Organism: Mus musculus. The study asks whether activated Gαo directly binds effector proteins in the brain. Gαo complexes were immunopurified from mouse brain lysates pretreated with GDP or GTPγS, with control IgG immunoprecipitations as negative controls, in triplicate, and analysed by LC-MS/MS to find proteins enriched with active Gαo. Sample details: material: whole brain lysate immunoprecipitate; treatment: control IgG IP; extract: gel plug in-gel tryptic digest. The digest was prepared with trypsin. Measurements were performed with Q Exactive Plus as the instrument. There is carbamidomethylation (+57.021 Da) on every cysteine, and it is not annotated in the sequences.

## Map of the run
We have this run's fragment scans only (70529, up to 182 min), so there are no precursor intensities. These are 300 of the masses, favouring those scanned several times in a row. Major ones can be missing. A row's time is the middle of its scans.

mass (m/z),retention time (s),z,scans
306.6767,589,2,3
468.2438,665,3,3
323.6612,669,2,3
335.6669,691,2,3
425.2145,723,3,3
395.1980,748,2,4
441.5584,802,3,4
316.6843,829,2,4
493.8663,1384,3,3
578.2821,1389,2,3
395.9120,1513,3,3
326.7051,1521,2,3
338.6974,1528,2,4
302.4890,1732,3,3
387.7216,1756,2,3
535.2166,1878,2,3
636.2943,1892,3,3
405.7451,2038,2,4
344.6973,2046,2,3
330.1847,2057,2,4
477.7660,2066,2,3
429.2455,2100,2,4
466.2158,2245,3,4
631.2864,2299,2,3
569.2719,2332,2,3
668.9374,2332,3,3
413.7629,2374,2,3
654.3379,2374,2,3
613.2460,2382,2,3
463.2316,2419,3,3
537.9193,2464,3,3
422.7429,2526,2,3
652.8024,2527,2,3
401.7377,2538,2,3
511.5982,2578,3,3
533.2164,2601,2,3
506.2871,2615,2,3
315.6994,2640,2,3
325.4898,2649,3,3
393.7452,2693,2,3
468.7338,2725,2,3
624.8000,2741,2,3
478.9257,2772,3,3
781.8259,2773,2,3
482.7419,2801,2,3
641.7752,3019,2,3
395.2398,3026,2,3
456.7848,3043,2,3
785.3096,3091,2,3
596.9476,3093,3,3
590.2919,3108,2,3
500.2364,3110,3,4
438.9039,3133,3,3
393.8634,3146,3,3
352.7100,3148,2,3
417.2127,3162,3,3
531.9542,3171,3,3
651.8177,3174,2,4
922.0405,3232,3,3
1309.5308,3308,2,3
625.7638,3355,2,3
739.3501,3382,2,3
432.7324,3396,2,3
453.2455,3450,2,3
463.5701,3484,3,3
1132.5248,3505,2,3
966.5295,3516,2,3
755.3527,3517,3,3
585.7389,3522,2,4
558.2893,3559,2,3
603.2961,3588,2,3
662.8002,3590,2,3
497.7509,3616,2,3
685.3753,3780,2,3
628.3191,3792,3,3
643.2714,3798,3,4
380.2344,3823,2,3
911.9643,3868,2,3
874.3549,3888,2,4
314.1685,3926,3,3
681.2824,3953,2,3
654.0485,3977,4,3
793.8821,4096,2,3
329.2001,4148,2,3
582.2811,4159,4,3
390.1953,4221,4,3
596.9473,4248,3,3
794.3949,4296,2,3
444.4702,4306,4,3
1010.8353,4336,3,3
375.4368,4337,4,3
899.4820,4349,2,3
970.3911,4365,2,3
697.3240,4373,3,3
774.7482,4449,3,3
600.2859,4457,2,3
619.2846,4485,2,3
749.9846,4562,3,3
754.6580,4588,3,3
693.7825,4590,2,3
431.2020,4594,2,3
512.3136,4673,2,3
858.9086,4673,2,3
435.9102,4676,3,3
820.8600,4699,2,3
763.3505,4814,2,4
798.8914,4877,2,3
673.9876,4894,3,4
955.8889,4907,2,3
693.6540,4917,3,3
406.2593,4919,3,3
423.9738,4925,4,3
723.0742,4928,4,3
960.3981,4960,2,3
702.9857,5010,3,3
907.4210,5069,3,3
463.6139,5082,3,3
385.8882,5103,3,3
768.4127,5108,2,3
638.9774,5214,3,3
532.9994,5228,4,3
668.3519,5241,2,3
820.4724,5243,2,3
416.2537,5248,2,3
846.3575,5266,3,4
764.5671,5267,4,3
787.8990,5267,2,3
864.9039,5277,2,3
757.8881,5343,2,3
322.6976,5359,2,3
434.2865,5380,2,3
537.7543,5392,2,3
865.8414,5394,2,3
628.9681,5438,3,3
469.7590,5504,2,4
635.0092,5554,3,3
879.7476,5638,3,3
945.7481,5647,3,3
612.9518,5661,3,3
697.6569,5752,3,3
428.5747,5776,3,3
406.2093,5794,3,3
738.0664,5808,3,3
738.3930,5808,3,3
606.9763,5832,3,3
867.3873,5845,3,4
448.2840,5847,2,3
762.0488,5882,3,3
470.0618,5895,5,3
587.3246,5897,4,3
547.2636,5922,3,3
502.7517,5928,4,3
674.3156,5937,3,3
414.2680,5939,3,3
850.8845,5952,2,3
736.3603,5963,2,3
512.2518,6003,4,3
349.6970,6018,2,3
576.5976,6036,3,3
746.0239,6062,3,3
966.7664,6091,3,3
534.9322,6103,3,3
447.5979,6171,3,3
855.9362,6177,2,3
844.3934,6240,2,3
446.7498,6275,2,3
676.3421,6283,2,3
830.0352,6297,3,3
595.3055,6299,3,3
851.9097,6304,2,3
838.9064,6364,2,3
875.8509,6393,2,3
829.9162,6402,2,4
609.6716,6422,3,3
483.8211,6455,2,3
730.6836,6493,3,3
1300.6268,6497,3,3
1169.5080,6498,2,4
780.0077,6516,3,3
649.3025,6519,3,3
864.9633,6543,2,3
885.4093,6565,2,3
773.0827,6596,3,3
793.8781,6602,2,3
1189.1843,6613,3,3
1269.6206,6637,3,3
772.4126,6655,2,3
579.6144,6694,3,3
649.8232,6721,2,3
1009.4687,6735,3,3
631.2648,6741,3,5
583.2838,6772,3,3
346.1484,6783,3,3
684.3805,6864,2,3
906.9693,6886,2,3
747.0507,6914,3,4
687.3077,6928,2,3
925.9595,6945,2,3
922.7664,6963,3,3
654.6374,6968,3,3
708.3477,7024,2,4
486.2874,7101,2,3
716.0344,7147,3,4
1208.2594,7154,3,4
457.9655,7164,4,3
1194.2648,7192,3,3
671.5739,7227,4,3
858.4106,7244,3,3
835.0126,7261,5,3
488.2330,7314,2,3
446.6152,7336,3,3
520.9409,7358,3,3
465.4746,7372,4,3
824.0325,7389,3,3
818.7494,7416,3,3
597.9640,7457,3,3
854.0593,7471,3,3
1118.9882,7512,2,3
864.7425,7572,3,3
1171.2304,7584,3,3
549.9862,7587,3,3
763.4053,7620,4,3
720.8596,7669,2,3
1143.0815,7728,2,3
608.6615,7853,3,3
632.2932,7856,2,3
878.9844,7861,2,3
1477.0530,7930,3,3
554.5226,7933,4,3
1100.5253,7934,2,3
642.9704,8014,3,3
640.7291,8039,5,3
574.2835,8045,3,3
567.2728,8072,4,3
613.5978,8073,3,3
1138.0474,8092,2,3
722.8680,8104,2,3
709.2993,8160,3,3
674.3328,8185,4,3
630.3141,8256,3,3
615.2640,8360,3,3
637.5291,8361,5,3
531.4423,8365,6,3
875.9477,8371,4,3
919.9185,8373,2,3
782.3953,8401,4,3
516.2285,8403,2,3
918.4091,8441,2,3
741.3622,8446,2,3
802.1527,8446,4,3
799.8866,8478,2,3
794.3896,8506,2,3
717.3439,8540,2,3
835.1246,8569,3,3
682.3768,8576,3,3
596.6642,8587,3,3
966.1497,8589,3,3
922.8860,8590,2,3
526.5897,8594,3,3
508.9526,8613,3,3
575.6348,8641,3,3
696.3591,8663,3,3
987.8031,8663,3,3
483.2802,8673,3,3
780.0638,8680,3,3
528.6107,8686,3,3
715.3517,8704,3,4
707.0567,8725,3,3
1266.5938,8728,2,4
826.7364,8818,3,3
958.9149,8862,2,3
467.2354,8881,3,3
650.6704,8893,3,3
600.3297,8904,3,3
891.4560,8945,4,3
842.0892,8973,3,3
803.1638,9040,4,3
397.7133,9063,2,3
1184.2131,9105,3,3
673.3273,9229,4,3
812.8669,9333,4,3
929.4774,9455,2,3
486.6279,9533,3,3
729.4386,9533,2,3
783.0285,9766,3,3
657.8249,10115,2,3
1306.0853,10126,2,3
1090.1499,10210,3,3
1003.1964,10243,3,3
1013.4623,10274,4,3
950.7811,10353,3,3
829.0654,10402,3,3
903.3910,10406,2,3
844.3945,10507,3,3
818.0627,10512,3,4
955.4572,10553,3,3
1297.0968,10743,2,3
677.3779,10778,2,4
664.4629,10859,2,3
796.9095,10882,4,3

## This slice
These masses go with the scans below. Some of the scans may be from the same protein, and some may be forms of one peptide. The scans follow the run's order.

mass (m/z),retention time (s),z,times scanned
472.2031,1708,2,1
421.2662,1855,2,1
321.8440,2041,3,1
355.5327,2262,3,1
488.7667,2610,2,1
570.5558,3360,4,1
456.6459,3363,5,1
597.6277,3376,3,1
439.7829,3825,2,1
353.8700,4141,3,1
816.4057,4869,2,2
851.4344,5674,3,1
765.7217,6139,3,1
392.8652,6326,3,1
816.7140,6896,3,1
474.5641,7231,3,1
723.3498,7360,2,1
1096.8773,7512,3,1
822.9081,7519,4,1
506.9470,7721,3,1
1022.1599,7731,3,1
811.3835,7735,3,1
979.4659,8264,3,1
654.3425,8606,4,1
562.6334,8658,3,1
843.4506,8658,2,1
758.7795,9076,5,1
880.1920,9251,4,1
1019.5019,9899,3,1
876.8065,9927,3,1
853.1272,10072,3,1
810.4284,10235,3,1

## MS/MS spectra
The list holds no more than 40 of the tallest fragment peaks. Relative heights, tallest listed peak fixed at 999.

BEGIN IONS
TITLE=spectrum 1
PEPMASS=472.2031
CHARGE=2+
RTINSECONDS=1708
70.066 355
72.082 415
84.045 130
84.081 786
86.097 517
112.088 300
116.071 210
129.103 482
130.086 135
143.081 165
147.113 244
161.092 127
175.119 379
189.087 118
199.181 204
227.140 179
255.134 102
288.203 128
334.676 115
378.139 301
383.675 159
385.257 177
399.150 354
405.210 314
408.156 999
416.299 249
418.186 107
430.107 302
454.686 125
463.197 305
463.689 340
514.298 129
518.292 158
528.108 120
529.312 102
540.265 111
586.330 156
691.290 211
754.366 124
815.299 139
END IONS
Leading candidate: not identified

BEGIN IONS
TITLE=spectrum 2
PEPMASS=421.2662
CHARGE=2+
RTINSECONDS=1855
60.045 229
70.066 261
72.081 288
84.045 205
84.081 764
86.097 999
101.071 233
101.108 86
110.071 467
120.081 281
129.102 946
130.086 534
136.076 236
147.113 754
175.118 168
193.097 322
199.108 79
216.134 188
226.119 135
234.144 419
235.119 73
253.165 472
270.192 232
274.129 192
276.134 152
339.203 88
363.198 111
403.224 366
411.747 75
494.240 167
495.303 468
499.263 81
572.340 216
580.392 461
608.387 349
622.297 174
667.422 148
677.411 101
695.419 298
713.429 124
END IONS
Leading candidate: IRPQLSK
Confidence: fairly high, 95%
Peak labels:
60.045  imm. S
70.066  imm. P
84.045  imm. Q-NH3
84.081  imm. K-NH3
86.097  imm. L/I
101.071  imm. Q
101.108  imm. K
129.102  y1-H2O
130.086  y1-NH3
147.113  y1
216.134  y2-H2O
226.119  internal PQ
234.144  y2
253.165  b2-NH3
270.192  b2
339.203  internal PQL
495.303  b4
572.340  y5
580.392  a5
608.387  b5
667.422  a6
677.411  b6-H2O
695.419  b6

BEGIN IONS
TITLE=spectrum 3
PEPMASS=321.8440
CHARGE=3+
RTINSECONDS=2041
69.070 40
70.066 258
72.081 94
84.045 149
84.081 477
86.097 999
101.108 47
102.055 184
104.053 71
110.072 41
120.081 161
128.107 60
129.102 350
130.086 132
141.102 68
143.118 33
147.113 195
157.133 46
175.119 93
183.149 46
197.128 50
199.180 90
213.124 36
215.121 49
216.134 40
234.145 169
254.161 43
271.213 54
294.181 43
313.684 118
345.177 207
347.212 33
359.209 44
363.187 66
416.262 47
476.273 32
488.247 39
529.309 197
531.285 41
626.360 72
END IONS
Leading candidate: KVMELESK
Confidence: high, 99%
Peak labels:
72.081  imm. V
84.045  imm. E-H2O
84.081  imm. K-NH3
86.097  imm. L/I
101.108  a1
102.055  imm. E
104.053  imm. M
129.102  y1-H2O
130.086  y1-NH3
147.113  y1
216.134  y2-H2O
234.145  y2
345.177  y3-H2O
359.209  b3
363.187  y3
476.273  y4
488.247  b4

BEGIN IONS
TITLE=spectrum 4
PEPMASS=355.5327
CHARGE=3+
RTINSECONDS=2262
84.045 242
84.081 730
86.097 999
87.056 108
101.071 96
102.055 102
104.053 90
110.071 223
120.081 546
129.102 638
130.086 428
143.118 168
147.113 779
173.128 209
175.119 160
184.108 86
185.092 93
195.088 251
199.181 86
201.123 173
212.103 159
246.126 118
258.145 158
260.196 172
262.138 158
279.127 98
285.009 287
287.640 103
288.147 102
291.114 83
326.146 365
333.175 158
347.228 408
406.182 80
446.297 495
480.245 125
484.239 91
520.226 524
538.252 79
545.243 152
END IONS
Leading candidate: GHPNNVVSIK
Confidence: high, 99%
Peak labels:
84.081  imm. K-NH3
86.097  imm. L/I
87.056  imm. N
110.071  imm. H
129.102  y1-H2O
130.086  y1-NH3
147.113  y1
173.128  internal SI-CO
184.108  internal PN-CO
195.088  b2
201.123  internal SI
212.103  internal PN
260.196  y2
326.146  internal PNN
347.228  y3
406.182  b4
446.297  y4
520.226  b5

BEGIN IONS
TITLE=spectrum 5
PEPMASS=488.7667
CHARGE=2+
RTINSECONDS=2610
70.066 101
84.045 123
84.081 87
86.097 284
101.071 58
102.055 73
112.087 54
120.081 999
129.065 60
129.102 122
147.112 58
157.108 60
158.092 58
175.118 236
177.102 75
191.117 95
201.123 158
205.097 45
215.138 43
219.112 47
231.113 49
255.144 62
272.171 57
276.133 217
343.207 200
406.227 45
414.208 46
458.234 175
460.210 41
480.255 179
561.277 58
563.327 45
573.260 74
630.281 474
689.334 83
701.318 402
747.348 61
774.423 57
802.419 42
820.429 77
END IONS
Leading candidate: RQEFQIR
Confidence: fairly high, 90%
Peak labels:
84.045  imm. E-H2O
86.097  imm. L/I
101.071  imm. Q
102.055  imm. E
112.087  imm. R-NH3
120.081  imm. F
157.108  y1-H2O
158.092  y1-NH3
175.118  y1
414.208  b3
480.255  p-NH3²⁺
561.277  b4
563.327  y4
689.334  b5
774.423  a6
802.419  b6
820.429  y6

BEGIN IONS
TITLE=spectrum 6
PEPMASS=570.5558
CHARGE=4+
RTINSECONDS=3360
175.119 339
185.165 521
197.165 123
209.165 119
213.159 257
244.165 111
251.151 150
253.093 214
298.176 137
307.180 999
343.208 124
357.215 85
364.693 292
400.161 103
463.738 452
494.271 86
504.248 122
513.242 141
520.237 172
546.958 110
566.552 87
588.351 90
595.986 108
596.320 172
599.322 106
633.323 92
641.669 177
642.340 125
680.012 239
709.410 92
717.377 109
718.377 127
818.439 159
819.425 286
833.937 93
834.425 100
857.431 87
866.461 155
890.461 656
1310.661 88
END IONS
Leading candidate: KIDHFLGDRPTATVN(deam)GGRPAR
Confidence: high, 99%
Peak labels:
175.119  y1
253.093  internal DH
307.180  y6²⁺
343.208  y3
357.215  b3
364.693  y7²⁺
400.161  internal DHF
463.738  b8²⁺
494.271  b4
513.242  internal IDHF
546.958  y16³⁺
595.986  y17³⁺
596.320  y6-NH3
599.322  y12²⁺
641.669  y18³⁺
680.012  y19³⁺
833.937  b15²⁺

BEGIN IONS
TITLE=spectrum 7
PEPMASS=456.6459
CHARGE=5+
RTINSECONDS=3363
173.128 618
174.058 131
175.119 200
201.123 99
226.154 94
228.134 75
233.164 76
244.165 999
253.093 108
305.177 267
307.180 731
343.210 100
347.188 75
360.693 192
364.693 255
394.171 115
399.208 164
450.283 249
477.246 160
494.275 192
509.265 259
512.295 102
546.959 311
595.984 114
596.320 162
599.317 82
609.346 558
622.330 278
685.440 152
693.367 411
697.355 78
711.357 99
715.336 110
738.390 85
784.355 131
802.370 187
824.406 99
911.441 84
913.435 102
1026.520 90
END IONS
Same neutral mass as scan 6, in a different charge state and at about the same time. Shared peaks include that scan's b4, y1, y3, y6²⁺, y7²⁺, y12²⁺, y16³⁺ and y17³⁺.
Leading candidate: KIDHFLGDRPTATVN(deam)GGRPAR
Confidence: fairly high, 90%
Peak labels:
175.119  y1
307.180  y6²⁺
343.210  y3
364.693  y7²⁺
477.246  b4-NH3
494.275  b4
509.265  y15³⁺
546.959  y16³⁺
595.984  y17³⁺
596.320  y6-NH3
599.317  y12²⁺
711.357  y7-NH3

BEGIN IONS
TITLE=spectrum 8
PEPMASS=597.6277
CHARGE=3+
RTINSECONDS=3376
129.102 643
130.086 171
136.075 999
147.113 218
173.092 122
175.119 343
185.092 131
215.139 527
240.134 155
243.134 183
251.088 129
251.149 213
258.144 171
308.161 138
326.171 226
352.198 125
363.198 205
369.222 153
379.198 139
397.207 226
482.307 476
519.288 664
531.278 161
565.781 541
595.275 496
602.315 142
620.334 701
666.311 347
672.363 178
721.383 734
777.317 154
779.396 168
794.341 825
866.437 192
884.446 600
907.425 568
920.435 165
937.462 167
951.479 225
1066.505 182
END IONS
Leading candidate: IHEDANGGIYTTGVTSR
Confidence: high, 99%
Peak labels:
136.075  imm. Y
175.119  y1
240.134  internal TGV-H2O
251.149  b2
258.144  internal TGV
352.198  a3
363.198  y3
519.288  y5
620.334  y6
721.383  y7
777.317  b8-NH3
794.341  b8
866.437  y8-H2O
884.446  y8
907.425  b9

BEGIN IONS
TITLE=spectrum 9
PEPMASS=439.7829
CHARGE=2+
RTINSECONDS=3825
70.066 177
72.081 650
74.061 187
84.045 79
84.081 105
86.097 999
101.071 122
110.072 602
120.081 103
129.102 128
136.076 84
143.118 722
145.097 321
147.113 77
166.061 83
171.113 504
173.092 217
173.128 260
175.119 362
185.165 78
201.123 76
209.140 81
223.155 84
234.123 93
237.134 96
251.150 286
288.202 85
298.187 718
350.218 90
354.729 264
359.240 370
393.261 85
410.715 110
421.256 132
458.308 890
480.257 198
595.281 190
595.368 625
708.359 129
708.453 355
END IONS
Leading candidate: AVLHVALR
Confidence: high, 99%
Peak labels:
72.081  imm. V
86.097  imm. L/I
110.072  imm. H
143.118  a2
171.113  b2
175.119  y1
209.140  internal HV-CO
223.155  internal LH-CO
237.134  internal HV
251.150  internal LH
288.202  y2
298.187  y5²⁺
350.218  internal VLH
354.729  y6²⁺
359.240  y3
393.261  a4
421.256  b4
458.308  y4
595.368  y5
708.453  y6

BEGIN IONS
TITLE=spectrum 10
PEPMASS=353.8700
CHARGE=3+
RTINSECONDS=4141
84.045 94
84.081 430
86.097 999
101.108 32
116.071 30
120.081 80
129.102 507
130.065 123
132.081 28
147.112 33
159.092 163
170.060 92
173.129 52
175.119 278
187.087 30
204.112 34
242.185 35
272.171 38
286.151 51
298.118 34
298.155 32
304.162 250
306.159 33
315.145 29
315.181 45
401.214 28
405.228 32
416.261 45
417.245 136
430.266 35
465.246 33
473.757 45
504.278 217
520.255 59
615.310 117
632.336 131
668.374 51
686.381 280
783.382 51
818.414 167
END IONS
Leading candidate: LKWQSLER
Confidence: high, 99%
Peak labels:
84.045  imm. E-H2O
84.081  imm. K-NH3
86.097  imm. L/I
101.108  imm. K
159.092  imm. W
175.119  y1
242.185  b2
286.151  y2-H2O
304.162  y2
315.145  internal WQ
315.181  internal KW
417.245  y3
465.246  y7-NH3²⁺
473.757  y7²⁺
504.278  y4
615.310  y5-NH3
632.336  y5
818.414  y6

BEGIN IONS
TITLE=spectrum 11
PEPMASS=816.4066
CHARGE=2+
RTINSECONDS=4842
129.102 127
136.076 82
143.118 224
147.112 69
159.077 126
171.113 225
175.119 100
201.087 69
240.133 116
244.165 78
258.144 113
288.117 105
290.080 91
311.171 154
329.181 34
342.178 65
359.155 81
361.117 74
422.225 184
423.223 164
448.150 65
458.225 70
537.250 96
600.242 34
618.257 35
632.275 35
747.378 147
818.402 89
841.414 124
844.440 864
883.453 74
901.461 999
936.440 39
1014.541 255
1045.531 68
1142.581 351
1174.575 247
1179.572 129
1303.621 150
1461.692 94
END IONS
Leading candidate: AVSAECLGPPLDSSTK
Confidence: fairly high, 90%
Peak labels:
129.102  y1-H2O
143.118  a2
147.112  y1
159.077  internal SA
171.113  b2
201.087  internal AE
240.133  b3-H2O
258.144  b3
288.117  internal SAE
290.080  internal EC
311.171  b4-H2O
329.181  b4
361.117  internal AEC
422.225  y4
423.223  internal PPLD
448.150  internal SAEC
458.225  b5
537.250  y5
600.242  b6-H2O
618.257  b6
747.378  y7
844.440  y8
883.453  y9-H2O
901.461  y9
1014.541  y10
1174.575  y11
1303.621  y12
1461.692  y14

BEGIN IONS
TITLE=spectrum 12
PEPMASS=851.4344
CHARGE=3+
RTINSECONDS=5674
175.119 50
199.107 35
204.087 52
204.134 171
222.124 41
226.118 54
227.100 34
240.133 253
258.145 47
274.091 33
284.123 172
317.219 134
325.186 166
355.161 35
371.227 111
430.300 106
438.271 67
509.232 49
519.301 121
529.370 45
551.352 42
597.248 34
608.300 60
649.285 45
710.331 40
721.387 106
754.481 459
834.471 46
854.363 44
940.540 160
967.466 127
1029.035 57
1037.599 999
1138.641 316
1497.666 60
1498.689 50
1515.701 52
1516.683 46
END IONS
Leading candidate: EKIEGCHICTSVTPGEPQVLLGK
Confidence: high, 99%
Peak labels:
199.107  internal TP
204.134  y2
226.118  internal PQ
227.100  internal EP
240.133  b2-H2O
258.145  b2
284.123  internal PGE
317.219  y3
325.186  internal PQV
355.161  internal EPQ
371.227  b3
430.300  y4
438.271  internal PQVL
509.232  internal PGEPQ
519.301  y10²⁺
529.370  y5
551.352  internal PQVLL
608.300  internal PGEPQV
649.285  b11-H2O²⁺
754.481  y7
940.540  y9
967.466  b8
1037.599  y10
1138.641  y11
1497.666  b13-H2O
1515.701  b13

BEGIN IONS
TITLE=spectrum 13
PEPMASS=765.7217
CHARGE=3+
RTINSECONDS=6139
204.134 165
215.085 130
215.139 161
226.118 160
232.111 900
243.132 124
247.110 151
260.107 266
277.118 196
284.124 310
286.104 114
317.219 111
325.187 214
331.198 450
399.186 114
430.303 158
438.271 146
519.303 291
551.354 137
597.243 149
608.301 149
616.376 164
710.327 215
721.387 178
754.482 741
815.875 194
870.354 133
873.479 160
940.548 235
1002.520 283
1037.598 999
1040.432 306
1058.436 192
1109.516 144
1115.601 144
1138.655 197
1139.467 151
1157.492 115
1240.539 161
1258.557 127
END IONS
Compared with scan 12, the neutral mass is about 257.14 Da lighter. Recurring here: scan 12's y2, y3, y4, y7, y9, y10, y10²⁺ and y11. Shifted by that mass: that scan's b8 to 710.327 (b6 here), b13 to 1258.557 (b11 here).
Leading candidate: IEGCHICTSVTPGEPQVLLGK
Confidence: high, 99%
Peak labels:
204.134  y2
215.139  a2
226.118  internal PQ
243.132  b2
284.124  internal PGE
317.219  y3
325.187  internal PQV
430.303  y4
438.271  internal PQVL
519.303  y10²⁺
551.354  internal PQVLL
597.243  b5
608.301  internal PGEPQV
710.327  b6
754.482  y7
870.354  b7
940.548  y9
1037.598  y10
1040.432  b9-H2O
1058.436  b9
1138.655  y11
1157.492  b10
1240.539  b11-H2O
1258.557  b11

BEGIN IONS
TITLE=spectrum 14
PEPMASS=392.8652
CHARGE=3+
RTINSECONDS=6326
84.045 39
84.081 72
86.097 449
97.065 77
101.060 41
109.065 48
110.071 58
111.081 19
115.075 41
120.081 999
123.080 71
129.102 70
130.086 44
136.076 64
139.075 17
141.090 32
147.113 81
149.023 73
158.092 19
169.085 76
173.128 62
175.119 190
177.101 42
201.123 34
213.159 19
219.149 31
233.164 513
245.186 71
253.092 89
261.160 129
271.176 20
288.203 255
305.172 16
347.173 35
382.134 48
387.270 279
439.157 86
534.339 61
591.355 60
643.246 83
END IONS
Leading candidate: DHEGFGFVLR
Confidence: high, 99%
Peak labels:
84.045  imm. E-H2O
86.097  imm. L/I
110.071  imm. H
120.081  imm. F
158.092  y1-NH3
175.119  y1
213.159  internal VL
253.092  b2
271.176  y2-NH3
288.203  y2
382.134  b3
387.270  y3
439.157  b4
534.339  y4
591.355  y5
643.246  b6

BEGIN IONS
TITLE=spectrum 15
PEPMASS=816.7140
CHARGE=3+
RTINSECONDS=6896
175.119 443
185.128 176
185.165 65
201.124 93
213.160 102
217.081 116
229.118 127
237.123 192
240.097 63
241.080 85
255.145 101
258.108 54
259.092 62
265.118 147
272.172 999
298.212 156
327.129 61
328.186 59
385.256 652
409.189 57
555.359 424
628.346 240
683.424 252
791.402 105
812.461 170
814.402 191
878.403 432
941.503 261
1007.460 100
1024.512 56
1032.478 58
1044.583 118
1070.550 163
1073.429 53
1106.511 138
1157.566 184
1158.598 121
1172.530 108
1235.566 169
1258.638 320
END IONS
Leading candidate: TYTM(ox)GTGFDTVTSEEEQGIIPR
Confidence: high, 99%
Peak labels:
175.119  y1
201.124  internal TV
217.081  internal DT
237.123  a2
240.097  internal EQ-H2O
241.080  internal EE-H2O
255.145  y2-NH3
258.108  internal EQ
259.092  internal EE
265.118  b2
272.172  y2
385.256  y3
555.359  y5
683.424  y6
812.461  y7
941.503  y8
1070.550  y9
1073.429  b10-H2O
1258.638  y11

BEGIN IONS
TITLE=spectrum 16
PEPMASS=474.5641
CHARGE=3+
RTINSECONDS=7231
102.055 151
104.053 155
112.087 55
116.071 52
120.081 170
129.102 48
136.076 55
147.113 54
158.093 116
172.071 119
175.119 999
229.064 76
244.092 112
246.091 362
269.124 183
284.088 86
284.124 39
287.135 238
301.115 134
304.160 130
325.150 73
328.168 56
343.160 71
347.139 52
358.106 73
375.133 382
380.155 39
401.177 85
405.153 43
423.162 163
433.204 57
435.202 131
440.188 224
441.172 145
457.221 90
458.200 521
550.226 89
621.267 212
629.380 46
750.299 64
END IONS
Leading candidate: MTIVNLEADMER
Confidence: high, 99%
Peak labels:
102.055  imm. E
104.053  imm. M
112.087  imm. R-NH3
158.093  y1-NH3
175.119  y1
287.135  y2-NH3
304.160  y2
328.168  b3-H2O
435.202  y3
550.226  y4
621.267  y5
750.299  y6

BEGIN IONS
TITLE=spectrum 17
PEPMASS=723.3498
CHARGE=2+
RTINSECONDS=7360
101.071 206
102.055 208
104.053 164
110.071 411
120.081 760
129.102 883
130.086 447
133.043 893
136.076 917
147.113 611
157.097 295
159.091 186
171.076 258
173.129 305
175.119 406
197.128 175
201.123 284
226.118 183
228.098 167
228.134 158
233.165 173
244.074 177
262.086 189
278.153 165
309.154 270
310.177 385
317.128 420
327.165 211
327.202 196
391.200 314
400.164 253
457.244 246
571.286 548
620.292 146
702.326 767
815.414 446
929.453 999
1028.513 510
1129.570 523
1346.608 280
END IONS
Leading candidate: VGCTVNLMNFYK
Confidence: high, 99%
Peak labels:
104.053  imm. M
120.081  imm. F
129.102  a2
130.086  y1-NH3
133.043  imm. C(cam)
136.076  imm. Y
147.113  y1
157.097  b2
173.129  internal TV-CO
201.123  internal TV
228.134  internal NL
244.074  internal CT-H2O
262.086  internal CT
310.177  y2
317.128  b3
327.202  internal VNL
400.164  b4-H2O
457.244  y3
571.286  y4
702.326  y5
815.414  y6
929.453  y7
1028.513  y8
1129.570  y9

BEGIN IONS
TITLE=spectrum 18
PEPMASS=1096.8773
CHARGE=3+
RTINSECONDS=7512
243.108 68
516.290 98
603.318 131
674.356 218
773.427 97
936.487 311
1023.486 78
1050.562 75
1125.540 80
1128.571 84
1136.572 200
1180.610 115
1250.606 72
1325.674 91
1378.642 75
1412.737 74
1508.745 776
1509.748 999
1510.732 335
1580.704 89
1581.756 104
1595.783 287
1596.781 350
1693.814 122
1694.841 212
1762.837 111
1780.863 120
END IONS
Leading candidate: AITSAQGEHQINQMALSPSGSMLYVASGNAVR
Confidence: fairly high, 90%
Peak labels:
243.108  internal NQ
516.290  y5
603.318  y6
674.356  y7
773.427  y8
936.487  y9
1023.486  b10
1136.572  b11
1180.610  y11
1250.606  b12
1378.642  b27-NH3²⁺
1508.745  y15
1509.748  y15+i
1595.783  y16
1596.781  y16+i
1693.814  b16
1762.837  b17-H2O
1780.863  b17

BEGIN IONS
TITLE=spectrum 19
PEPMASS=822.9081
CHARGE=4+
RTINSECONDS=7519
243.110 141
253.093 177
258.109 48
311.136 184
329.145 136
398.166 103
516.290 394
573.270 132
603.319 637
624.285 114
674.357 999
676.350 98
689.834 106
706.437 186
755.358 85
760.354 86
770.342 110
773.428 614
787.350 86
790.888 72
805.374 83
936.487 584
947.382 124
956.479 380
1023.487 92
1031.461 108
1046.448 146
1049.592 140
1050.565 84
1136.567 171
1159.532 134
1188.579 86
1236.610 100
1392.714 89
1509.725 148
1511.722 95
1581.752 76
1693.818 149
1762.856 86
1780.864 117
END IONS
The same neutral mass as scan 18, at another charge and at about the same time. Recurring here: that scan's b11, b16, b17, y5, y6, y7, y8 and y9.
Leading candidate: AITSAQGEHQINQMALSPSGSMLYVASGNAVR
Confidence: fairly high, 90%
Peak labels:
243.110  internal NQ
329.145  internal SPSG
516.290  y5
573.270  internal PSGSML
603.319  y6
674.357  y7
689.834  b13²⁺
755.358  b14²⁺
773.428  y8
790.888  b15²⁺
936.487  y9
1023.487  b10
1136.567  b11
1188.579  y23-H2O²⁺
1509.725  b14
1693.818  b16
1762.856  b17-H2O
1780.864  b17

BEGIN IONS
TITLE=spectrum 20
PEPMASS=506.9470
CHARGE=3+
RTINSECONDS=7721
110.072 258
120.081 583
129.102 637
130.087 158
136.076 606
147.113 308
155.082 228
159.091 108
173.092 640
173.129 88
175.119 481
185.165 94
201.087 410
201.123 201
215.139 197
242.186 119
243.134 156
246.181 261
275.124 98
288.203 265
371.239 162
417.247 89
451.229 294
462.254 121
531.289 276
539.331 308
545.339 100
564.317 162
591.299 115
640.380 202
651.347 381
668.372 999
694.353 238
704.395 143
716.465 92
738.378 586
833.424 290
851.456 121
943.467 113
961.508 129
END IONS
Leading candidate: RITPAEISSLFER
Confidence: high, 99%
Peak labels:
120.081  imm. F
175.119  y1
371.239  b3
451.229  y3
539.331  b5
564.317  y4
640.380  a6
651.347  y5
668.372  b6
738.378  y6
851.456  y7

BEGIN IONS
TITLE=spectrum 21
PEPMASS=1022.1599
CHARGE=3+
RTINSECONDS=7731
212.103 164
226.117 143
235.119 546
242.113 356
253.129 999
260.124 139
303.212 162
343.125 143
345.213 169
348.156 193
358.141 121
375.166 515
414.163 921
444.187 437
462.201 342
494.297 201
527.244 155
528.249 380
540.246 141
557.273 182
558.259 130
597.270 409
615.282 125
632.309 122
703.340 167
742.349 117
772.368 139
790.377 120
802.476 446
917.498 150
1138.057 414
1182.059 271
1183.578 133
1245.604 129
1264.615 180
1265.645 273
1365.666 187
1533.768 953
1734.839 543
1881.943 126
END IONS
Leading candidate: NPYSLGASPAGPAFGGSPATSMEDASEVIRK
Confidence: high, 99%
Peak labels:
212.103  b2
226.117  internal PAG
242.113  internal GSP
260.124  internal ATS
303.212  y2
348.156  internal PYS
358.141  b3-NH3
375.166  b3
444.187  b4-H2O
462.201  b4
557.273  b5-H2O
558.259  b5-NH3
615.282  b6-NH3
632.309  b6
703.340  b7
772.368  b8-H2O
790.377  b8
802.476  y7
917.498  y8
1138.057  y23²⁺
1183.578  b13
1245.604  y26²⁺
1264.615  y11
1365.666  y12
1533.768  y14
1734.839  y17

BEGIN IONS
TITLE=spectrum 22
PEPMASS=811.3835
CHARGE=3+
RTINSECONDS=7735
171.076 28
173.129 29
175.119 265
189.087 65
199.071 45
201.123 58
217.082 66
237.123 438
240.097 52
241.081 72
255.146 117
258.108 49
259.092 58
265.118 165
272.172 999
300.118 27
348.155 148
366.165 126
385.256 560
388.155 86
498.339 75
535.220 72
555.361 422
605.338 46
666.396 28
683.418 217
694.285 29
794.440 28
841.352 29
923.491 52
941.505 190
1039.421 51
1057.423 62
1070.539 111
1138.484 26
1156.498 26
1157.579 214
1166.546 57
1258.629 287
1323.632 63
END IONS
Relative to scan 15, this peptide measures about 15.99 Da lighter. The peaks in common include that scan's y1, y2, y3, y5, y6, y8, y9 and y11.
Leading candidate: TYTMGTGFDTVTSEEEQGIIPR
Confidence: high, 99%
Peak labels:
171.076  internal TS-H2O
173.129  internal TV-CO
175.119  y1
189.087  internal TS
199.071  internal DT-H2O
201.123  internal TV
217.082  internal DT
237.123  a2
240.097  internal EQ-H2O
241.081  internal EE-H2O
255.146  y2-NH3
258.108  internal EQ
259.092  internal EE
265.118  b2
272.172  y2
348.155  b3-H2O
366.165  b3
385.256  y3
498.339  y4
555.361  y5
666.396  y6-NH3
683.418  y6
694.285  b7-H2O
841.352  b8-H2O
923.491  y8-H2O
941.505  y8
1057.423  b10-H2O
1070.539  y9
1156.498  b11-H2O
1157.579  y10
1258.629  y11

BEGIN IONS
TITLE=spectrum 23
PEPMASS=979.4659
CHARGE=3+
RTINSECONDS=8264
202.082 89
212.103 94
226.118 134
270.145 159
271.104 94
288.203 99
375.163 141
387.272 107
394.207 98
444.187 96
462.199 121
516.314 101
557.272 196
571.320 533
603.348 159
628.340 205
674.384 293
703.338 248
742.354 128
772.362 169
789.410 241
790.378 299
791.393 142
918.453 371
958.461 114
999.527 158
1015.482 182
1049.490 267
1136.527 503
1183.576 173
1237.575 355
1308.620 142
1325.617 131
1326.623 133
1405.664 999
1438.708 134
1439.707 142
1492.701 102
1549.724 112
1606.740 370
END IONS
Against scan 21, the neutral mass is about 128.08 Da lighter. Shared peaks include scan 21's b2, b3, b4, b7, b8 and b13. Shifted by that mass: scan 21's y7 to 674.384 (y6 here), y8 to 789.410 (y7 here), y11 to 1136.527 (y10 here), y12 to 1237.575 (y11 here), y14 to 1405.664 (y13 here).
Leading candidate: NPYSLGASPAGPAFGGSPATSMEDASEVIR
Confidence: high, 99%
Peak labels:
202.082  internal GGS
212.103  b2
226.118  internal PAG
270.145  internal PAT
288.203  y2
375.163  b3
387.272  y3
394.207  internal PAGPA
444.187  b4-H2O
462.199  b4
516.314  y4
557.272  b5-H2O
603.348  y5
674.384  y6
703.338  b7
772.362  b8-H2O
789.410  y7
790.378  b8
918.453  y8
958.461  b10
1015.482  b11
1049.490  y9
1136.527  y10
1183.576  b13
1237.575  y11
1308.620  y12
1405.664  y13
1492.701  y14
1549.724  y15
1606.740  y16

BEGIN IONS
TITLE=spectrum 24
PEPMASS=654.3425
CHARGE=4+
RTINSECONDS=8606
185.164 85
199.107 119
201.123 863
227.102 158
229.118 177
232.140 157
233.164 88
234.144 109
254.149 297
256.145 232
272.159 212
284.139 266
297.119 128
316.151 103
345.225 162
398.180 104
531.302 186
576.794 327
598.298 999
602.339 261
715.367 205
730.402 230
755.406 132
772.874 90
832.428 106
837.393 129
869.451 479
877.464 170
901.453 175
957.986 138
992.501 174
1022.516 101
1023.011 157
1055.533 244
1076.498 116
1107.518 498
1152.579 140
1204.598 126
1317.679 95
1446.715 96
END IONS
Leading candidate: SLASLVEIKEDGVGFSIRDPYYR
Confidence: fairly high, 90%
Peak labels:
201.123  b2
254.149  b3-H2O
272.159  b3
598.298  y4
715.367  y12²⁺
772.874  y13²⁺
837.393  y14²⁺
901.453  y15²⁺
957.986  y16²⁺
1022.516  y17²⁺
1023.011  y17²⁺+i

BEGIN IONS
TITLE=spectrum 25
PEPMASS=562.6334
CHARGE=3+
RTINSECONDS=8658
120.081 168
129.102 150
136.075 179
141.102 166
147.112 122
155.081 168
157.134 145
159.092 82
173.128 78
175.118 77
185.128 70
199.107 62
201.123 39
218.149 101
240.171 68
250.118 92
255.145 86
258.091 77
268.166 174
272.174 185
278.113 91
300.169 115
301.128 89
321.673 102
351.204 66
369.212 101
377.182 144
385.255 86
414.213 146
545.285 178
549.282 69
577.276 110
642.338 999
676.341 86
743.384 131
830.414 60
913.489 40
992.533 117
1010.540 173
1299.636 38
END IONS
Leading candidate: LWNYVPGLTPCLPR
Confidence: high, 99%
Peak labels:
136.075  imm. Y
155.081  internal PG
159.092  imm. W
175.118  y1
199.107  internal TP
250.118  internal NY-CO
255.145  y2-NH3
258.091  internal PC
268.166  internal PGL
272.174  y2
278.113  internal NY
300.169  b2
301.128  internal WN
321.673  y5²⁺
369.212  internal PGLT
377.182  internal NYV
385.255  y3
414.213  b3
545.285  y4
549.282  a4
577.276  b4
642.338  y5
676.341  b5
743.384  y6
830.414  b7
913.489  y8
992.533  y9-H2O
1010.540  y9

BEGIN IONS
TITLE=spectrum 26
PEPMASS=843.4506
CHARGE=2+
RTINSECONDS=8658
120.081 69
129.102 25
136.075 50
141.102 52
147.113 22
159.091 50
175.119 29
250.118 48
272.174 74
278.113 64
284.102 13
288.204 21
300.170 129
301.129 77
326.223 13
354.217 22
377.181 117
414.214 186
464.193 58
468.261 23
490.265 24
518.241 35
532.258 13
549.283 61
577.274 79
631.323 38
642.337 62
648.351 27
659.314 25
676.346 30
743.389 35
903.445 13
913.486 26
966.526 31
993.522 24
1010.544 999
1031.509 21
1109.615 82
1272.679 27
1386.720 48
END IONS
Same neutral mass as scan 25, at another charge and at about the same time. Recurring here: that scan's b4, b5, y1, y2, y5, y6, y8 and y9.
Leading candidate: LWNYVPGLTPCLPR
Confidence: fairly high, 90%
Peak labels:
136.075  imm. Y
159.091  imm. W
175.119  y1
250.118  internal NY-CO
272.174  y2
278.113  internal NY
300.170  b2
301.129  internal WN
377.181  internal NYV
414.214  b3
464.193  internal WNY
549.283  a4
577.274  b4
642.337  y5
648.351  a5
659.314  b5-NH3
676.346  b5
743.389  y6
913.486  y8
993.522  y9-NH3
1010.544  y9
1109.615  y10
1272.679  y11
1386.720  y12

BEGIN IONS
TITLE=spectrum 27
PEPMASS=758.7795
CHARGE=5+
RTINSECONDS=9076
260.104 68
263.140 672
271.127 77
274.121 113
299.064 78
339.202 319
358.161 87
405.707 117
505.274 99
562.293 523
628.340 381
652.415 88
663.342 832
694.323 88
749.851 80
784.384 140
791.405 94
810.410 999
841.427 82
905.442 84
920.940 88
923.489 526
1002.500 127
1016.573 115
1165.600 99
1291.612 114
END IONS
Leading candidate: TAPLQCISMAEGHTKPILCLDATDELLFTGSKDR via the M+1 peak
Confidence: fairly high, 90%
Peak labels:
274.121  internal CI
339.202  internal PLQ
358.161  internal DEL
405.707  y7²⁺
505.274  y4
562.293  y5
663.342  y6
784.384  y14²⁺
810.410  y7
920.940  y16²⁺
923.489  y8
1002.500  y27³⁺

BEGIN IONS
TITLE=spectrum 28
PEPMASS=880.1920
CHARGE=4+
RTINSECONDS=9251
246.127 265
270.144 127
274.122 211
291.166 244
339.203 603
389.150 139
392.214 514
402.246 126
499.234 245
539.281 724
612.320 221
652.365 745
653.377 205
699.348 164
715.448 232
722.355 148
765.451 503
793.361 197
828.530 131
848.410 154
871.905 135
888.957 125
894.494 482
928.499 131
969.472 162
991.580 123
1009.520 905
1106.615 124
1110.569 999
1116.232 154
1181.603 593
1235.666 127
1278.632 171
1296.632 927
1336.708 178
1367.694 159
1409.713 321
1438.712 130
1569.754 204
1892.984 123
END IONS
Leading candidate: TAPLQCISMAEGHTKPILCLDATDELLFTGSK
Confidence: fairly high, 90%
Peak labels:
246.127  internal CI-CO
270.144  b3
274.122  internal CI
291.166  y3
339.203  internal PLQ
389.150  internal CLD
392.214  y4
499.234  internal PLQC
539.281  y5
612.320  internal PLQCI
652.365  y6
699.348  internal PLQCIS
765.451  y7
894.494  y8
1009.520  y9
1110.569  y10
1181.603  y11
1278.632  y12-H2O
1296.632  y12
1409.713  y13
1569.754  y14
1892.984  y17

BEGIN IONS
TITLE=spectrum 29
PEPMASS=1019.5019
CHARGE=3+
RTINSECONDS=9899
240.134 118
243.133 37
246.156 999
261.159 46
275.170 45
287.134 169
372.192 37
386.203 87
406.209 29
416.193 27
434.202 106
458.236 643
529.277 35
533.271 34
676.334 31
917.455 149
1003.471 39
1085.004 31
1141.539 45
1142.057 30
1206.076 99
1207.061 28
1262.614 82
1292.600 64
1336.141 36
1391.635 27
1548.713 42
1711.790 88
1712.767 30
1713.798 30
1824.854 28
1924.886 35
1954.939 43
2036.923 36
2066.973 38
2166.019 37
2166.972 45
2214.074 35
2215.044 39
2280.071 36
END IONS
Leading candidate: VSAQFLELYNEEILDLFDSTRDPDAR
Confidence: fairly high, 90%
Peak labels:
240.134  b3-H2O
243.133  internal LE
246.156  y2
261.159  internal FL
287.134  y5²⁺
386.203  b4
434.202  internal SAQF
458.236  y4
533.271  b5
917.455  y8
1003.471  y17²⁺
1085.004  y18²⁺
1141.539  y19²⁺
1206.076  y20²⁺
1262.614  y21²⁺
1292.600  y11
1336.141  y22²⁺

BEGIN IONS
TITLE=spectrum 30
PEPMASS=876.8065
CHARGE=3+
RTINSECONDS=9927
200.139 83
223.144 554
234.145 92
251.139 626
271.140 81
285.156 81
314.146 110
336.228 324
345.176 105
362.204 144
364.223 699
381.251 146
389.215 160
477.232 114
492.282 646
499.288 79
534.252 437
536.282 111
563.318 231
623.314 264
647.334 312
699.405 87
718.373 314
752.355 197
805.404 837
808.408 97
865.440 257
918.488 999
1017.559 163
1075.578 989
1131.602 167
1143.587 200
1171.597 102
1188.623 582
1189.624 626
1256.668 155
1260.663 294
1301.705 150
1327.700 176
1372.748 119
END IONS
Leading candidate: AKEGISINCGLLALGNVISALGDQSK
Confidence: high, 99%
Peak labels:
200.139  b2
234.145  y2
271.140  internal GNV
285.156  internal LGN
345.176  y3-NH3
362.204  y3
477.232  y4
499.288  b5
534.252  y5
647.334  y6
699.405  b7
718.373  y7
805.404  y8
918.488  y9
1017.559  y10
1131.602  y11
1143.587  b11
1171.597  y12-NH3
1188.623  y12
1189.624  b24-NH3²⁺
1256.668  b12
1301.705  y13
1327.700  b13
1372.748  y14

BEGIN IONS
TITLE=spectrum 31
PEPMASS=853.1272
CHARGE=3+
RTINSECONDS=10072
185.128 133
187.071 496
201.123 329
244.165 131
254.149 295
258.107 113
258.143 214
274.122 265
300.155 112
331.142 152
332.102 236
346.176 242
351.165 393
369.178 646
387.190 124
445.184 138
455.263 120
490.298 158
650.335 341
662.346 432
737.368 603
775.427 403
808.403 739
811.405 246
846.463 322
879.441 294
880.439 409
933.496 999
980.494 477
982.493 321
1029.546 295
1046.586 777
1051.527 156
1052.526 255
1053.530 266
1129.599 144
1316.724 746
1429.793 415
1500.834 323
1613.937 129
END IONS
Leading candidate: EGISINCGLLALGNVISALGDQSKK
Confidence: high, 99%
Peak labels:
185.128  internal LA
187.071  b2
201.123  internal IS
258.143  internal GIS
300.155  b3
331.142  internal CGL
332.102  internal NCG
369.178  b4-H2O
387.190  b4
445.184  internal INCG
490.298  y4
662.346  y6
775.427  y7
846.463  y8
933.496  y9
1029.546  y20²⁺
1046.586  y10
1129.599  y22²⁺
1316.724  y13
1429.793  y14
1500.834  y15
1613.937  y16

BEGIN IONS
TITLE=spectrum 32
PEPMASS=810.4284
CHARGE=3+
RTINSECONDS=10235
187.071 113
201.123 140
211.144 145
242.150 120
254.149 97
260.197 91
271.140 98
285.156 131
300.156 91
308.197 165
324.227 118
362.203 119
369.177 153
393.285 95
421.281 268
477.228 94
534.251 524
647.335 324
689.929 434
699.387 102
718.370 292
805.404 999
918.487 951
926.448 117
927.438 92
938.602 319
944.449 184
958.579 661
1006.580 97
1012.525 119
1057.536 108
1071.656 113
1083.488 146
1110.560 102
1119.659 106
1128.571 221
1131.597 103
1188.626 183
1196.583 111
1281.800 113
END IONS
Against scan 31, this peptide measures about 128.10 Da lighter. The peaks in common include that scan's b2 and b3. Shifted by that mass: scan 31's y4 to 362.203 (y3 here), y6 to 534.251 (y5 here), y7 to 647.335 (y6 here), y8 to 718.370 (y7 here), y9 to 805.404 (y8 here).
Leading candidate: EGISINCGLLALGNVISALGDQSK
Confidence: high, 99%
Peak labels:
187.071  b2
201.123  internal IS
242.150  internal ALG
271.140  internal GNV
285.156  internal LGN
300.156  b3
362.203  y3
369.177  b4-H2O
477.228  y4
534.251  y5
647.335  y6
718.370  y7
805.404  y8
918.487  y9
944.449  b9
1057.536  b10
1110.560  b11-H2O
1128.571  b11
1131.597  y11
1188.626  y12

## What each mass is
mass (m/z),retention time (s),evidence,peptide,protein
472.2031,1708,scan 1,not assigned,-
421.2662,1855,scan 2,IRPQLSK,Kif21b
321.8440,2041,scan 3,KVMELESK,Pafah1b1
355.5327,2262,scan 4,GHPNNVVSIK,Kif21b
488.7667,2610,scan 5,RQEFQIR,Kif21b
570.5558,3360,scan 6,KIDHFLGDRPTATVN(deam)GGRPAR,Kif21b
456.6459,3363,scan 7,KIDHFLGDRPTATVN(deam)GGRPAR,Kif21b
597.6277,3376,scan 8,IHEDANGGIYTTGVTSR,Kif21b
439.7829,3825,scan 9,AVLHVALR,Gpi
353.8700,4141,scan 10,LKWQSLER,Kif21b
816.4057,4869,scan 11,AVSAECLGPPLDSSTK,Kif21b
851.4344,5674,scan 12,EKIEGCHICTSVTPGEPQVLLGK,Kif21b
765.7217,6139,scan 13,IEGCHICTSVTPGEPQVLLGK,Kif21b
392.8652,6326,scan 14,DHEGFGFVLR,Shank3
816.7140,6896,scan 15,TYTM(ox)GTGFDTVTSEEEQGIIPR,Kif21b
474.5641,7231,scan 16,MTIVNLEADMER,Kif21b
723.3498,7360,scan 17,VGCTVNLMNFYK,Dock3
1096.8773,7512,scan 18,AITSAQGEHQINQMALSPSGSMLYVASGNAVR,Kif21b
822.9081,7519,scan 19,AITSAQGEHQINQMALSPSGSMLYVASGNAVR,Kif21b
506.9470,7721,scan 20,RITPAEISSLFER,Shank3
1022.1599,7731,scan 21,NPYSLGASPAGPAFGGSPATSMEDASEVIRK,Kif21b
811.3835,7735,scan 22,TYTMGTGFDTVTSEEEQGIIPR,Kif21b
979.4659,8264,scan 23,NPYSLGASPAGPAFGGSPATSMEDASEVIR,Kif21b
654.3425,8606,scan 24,SLASLVEIKEDGVGFSIRDPYYR,Kif21b
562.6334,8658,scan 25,LWNYVPGLTPCLPR,Kif21b
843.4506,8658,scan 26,LWNYVPGLTPCLPR,Kif21b
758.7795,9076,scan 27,TAPLQCISMAEGHTKPILCLDATDELLFTGSKDR via the M+1 peak,Kif21b
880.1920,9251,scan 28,TAPLQCISMAEGHTKPILCLDATDELLFTGSK,Kif21b
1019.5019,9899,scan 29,VSAQFLELYNEEILDLFDSTRDPDAR,Kif21b
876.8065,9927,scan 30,AKEGISINCGLLALGNVISALGDQSK,Kif21b
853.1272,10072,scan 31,EGISINCGLLALGNVISALGDQSKK,Kif21b
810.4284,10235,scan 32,EGISINCGLLALGNVISALGDQSK,Kif21b

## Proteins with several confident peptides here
- Scans 2, 4, 5, 6, 7, 8, 10, 11, 12, 13, 15, 16, 18, 19, 21, 22, 23, 24, 25, 26, 27, 28, 29, 30, 31 and 32: 22 peptides of Kinesin-like protein KIF21B (Kif21b, Q9QXL1). These scans cover residues 15-44, 94-115, 143-168, 176-192, 291-317, 514-544, 794-800, 877-897, 915-922, 932-943, 1148-1163, 1168-1190, 1297-1330, 1348-1357, 1407-1438 and 1613-1626 of its 1668 residues.
- Scans 14 and 20: 2 peptides of SH3 and multiple ankyrin repeat domains protein 3 (Shank3, Q4ACU6). These scans cover residues 577-586 and 747-759 of its 1730 residues.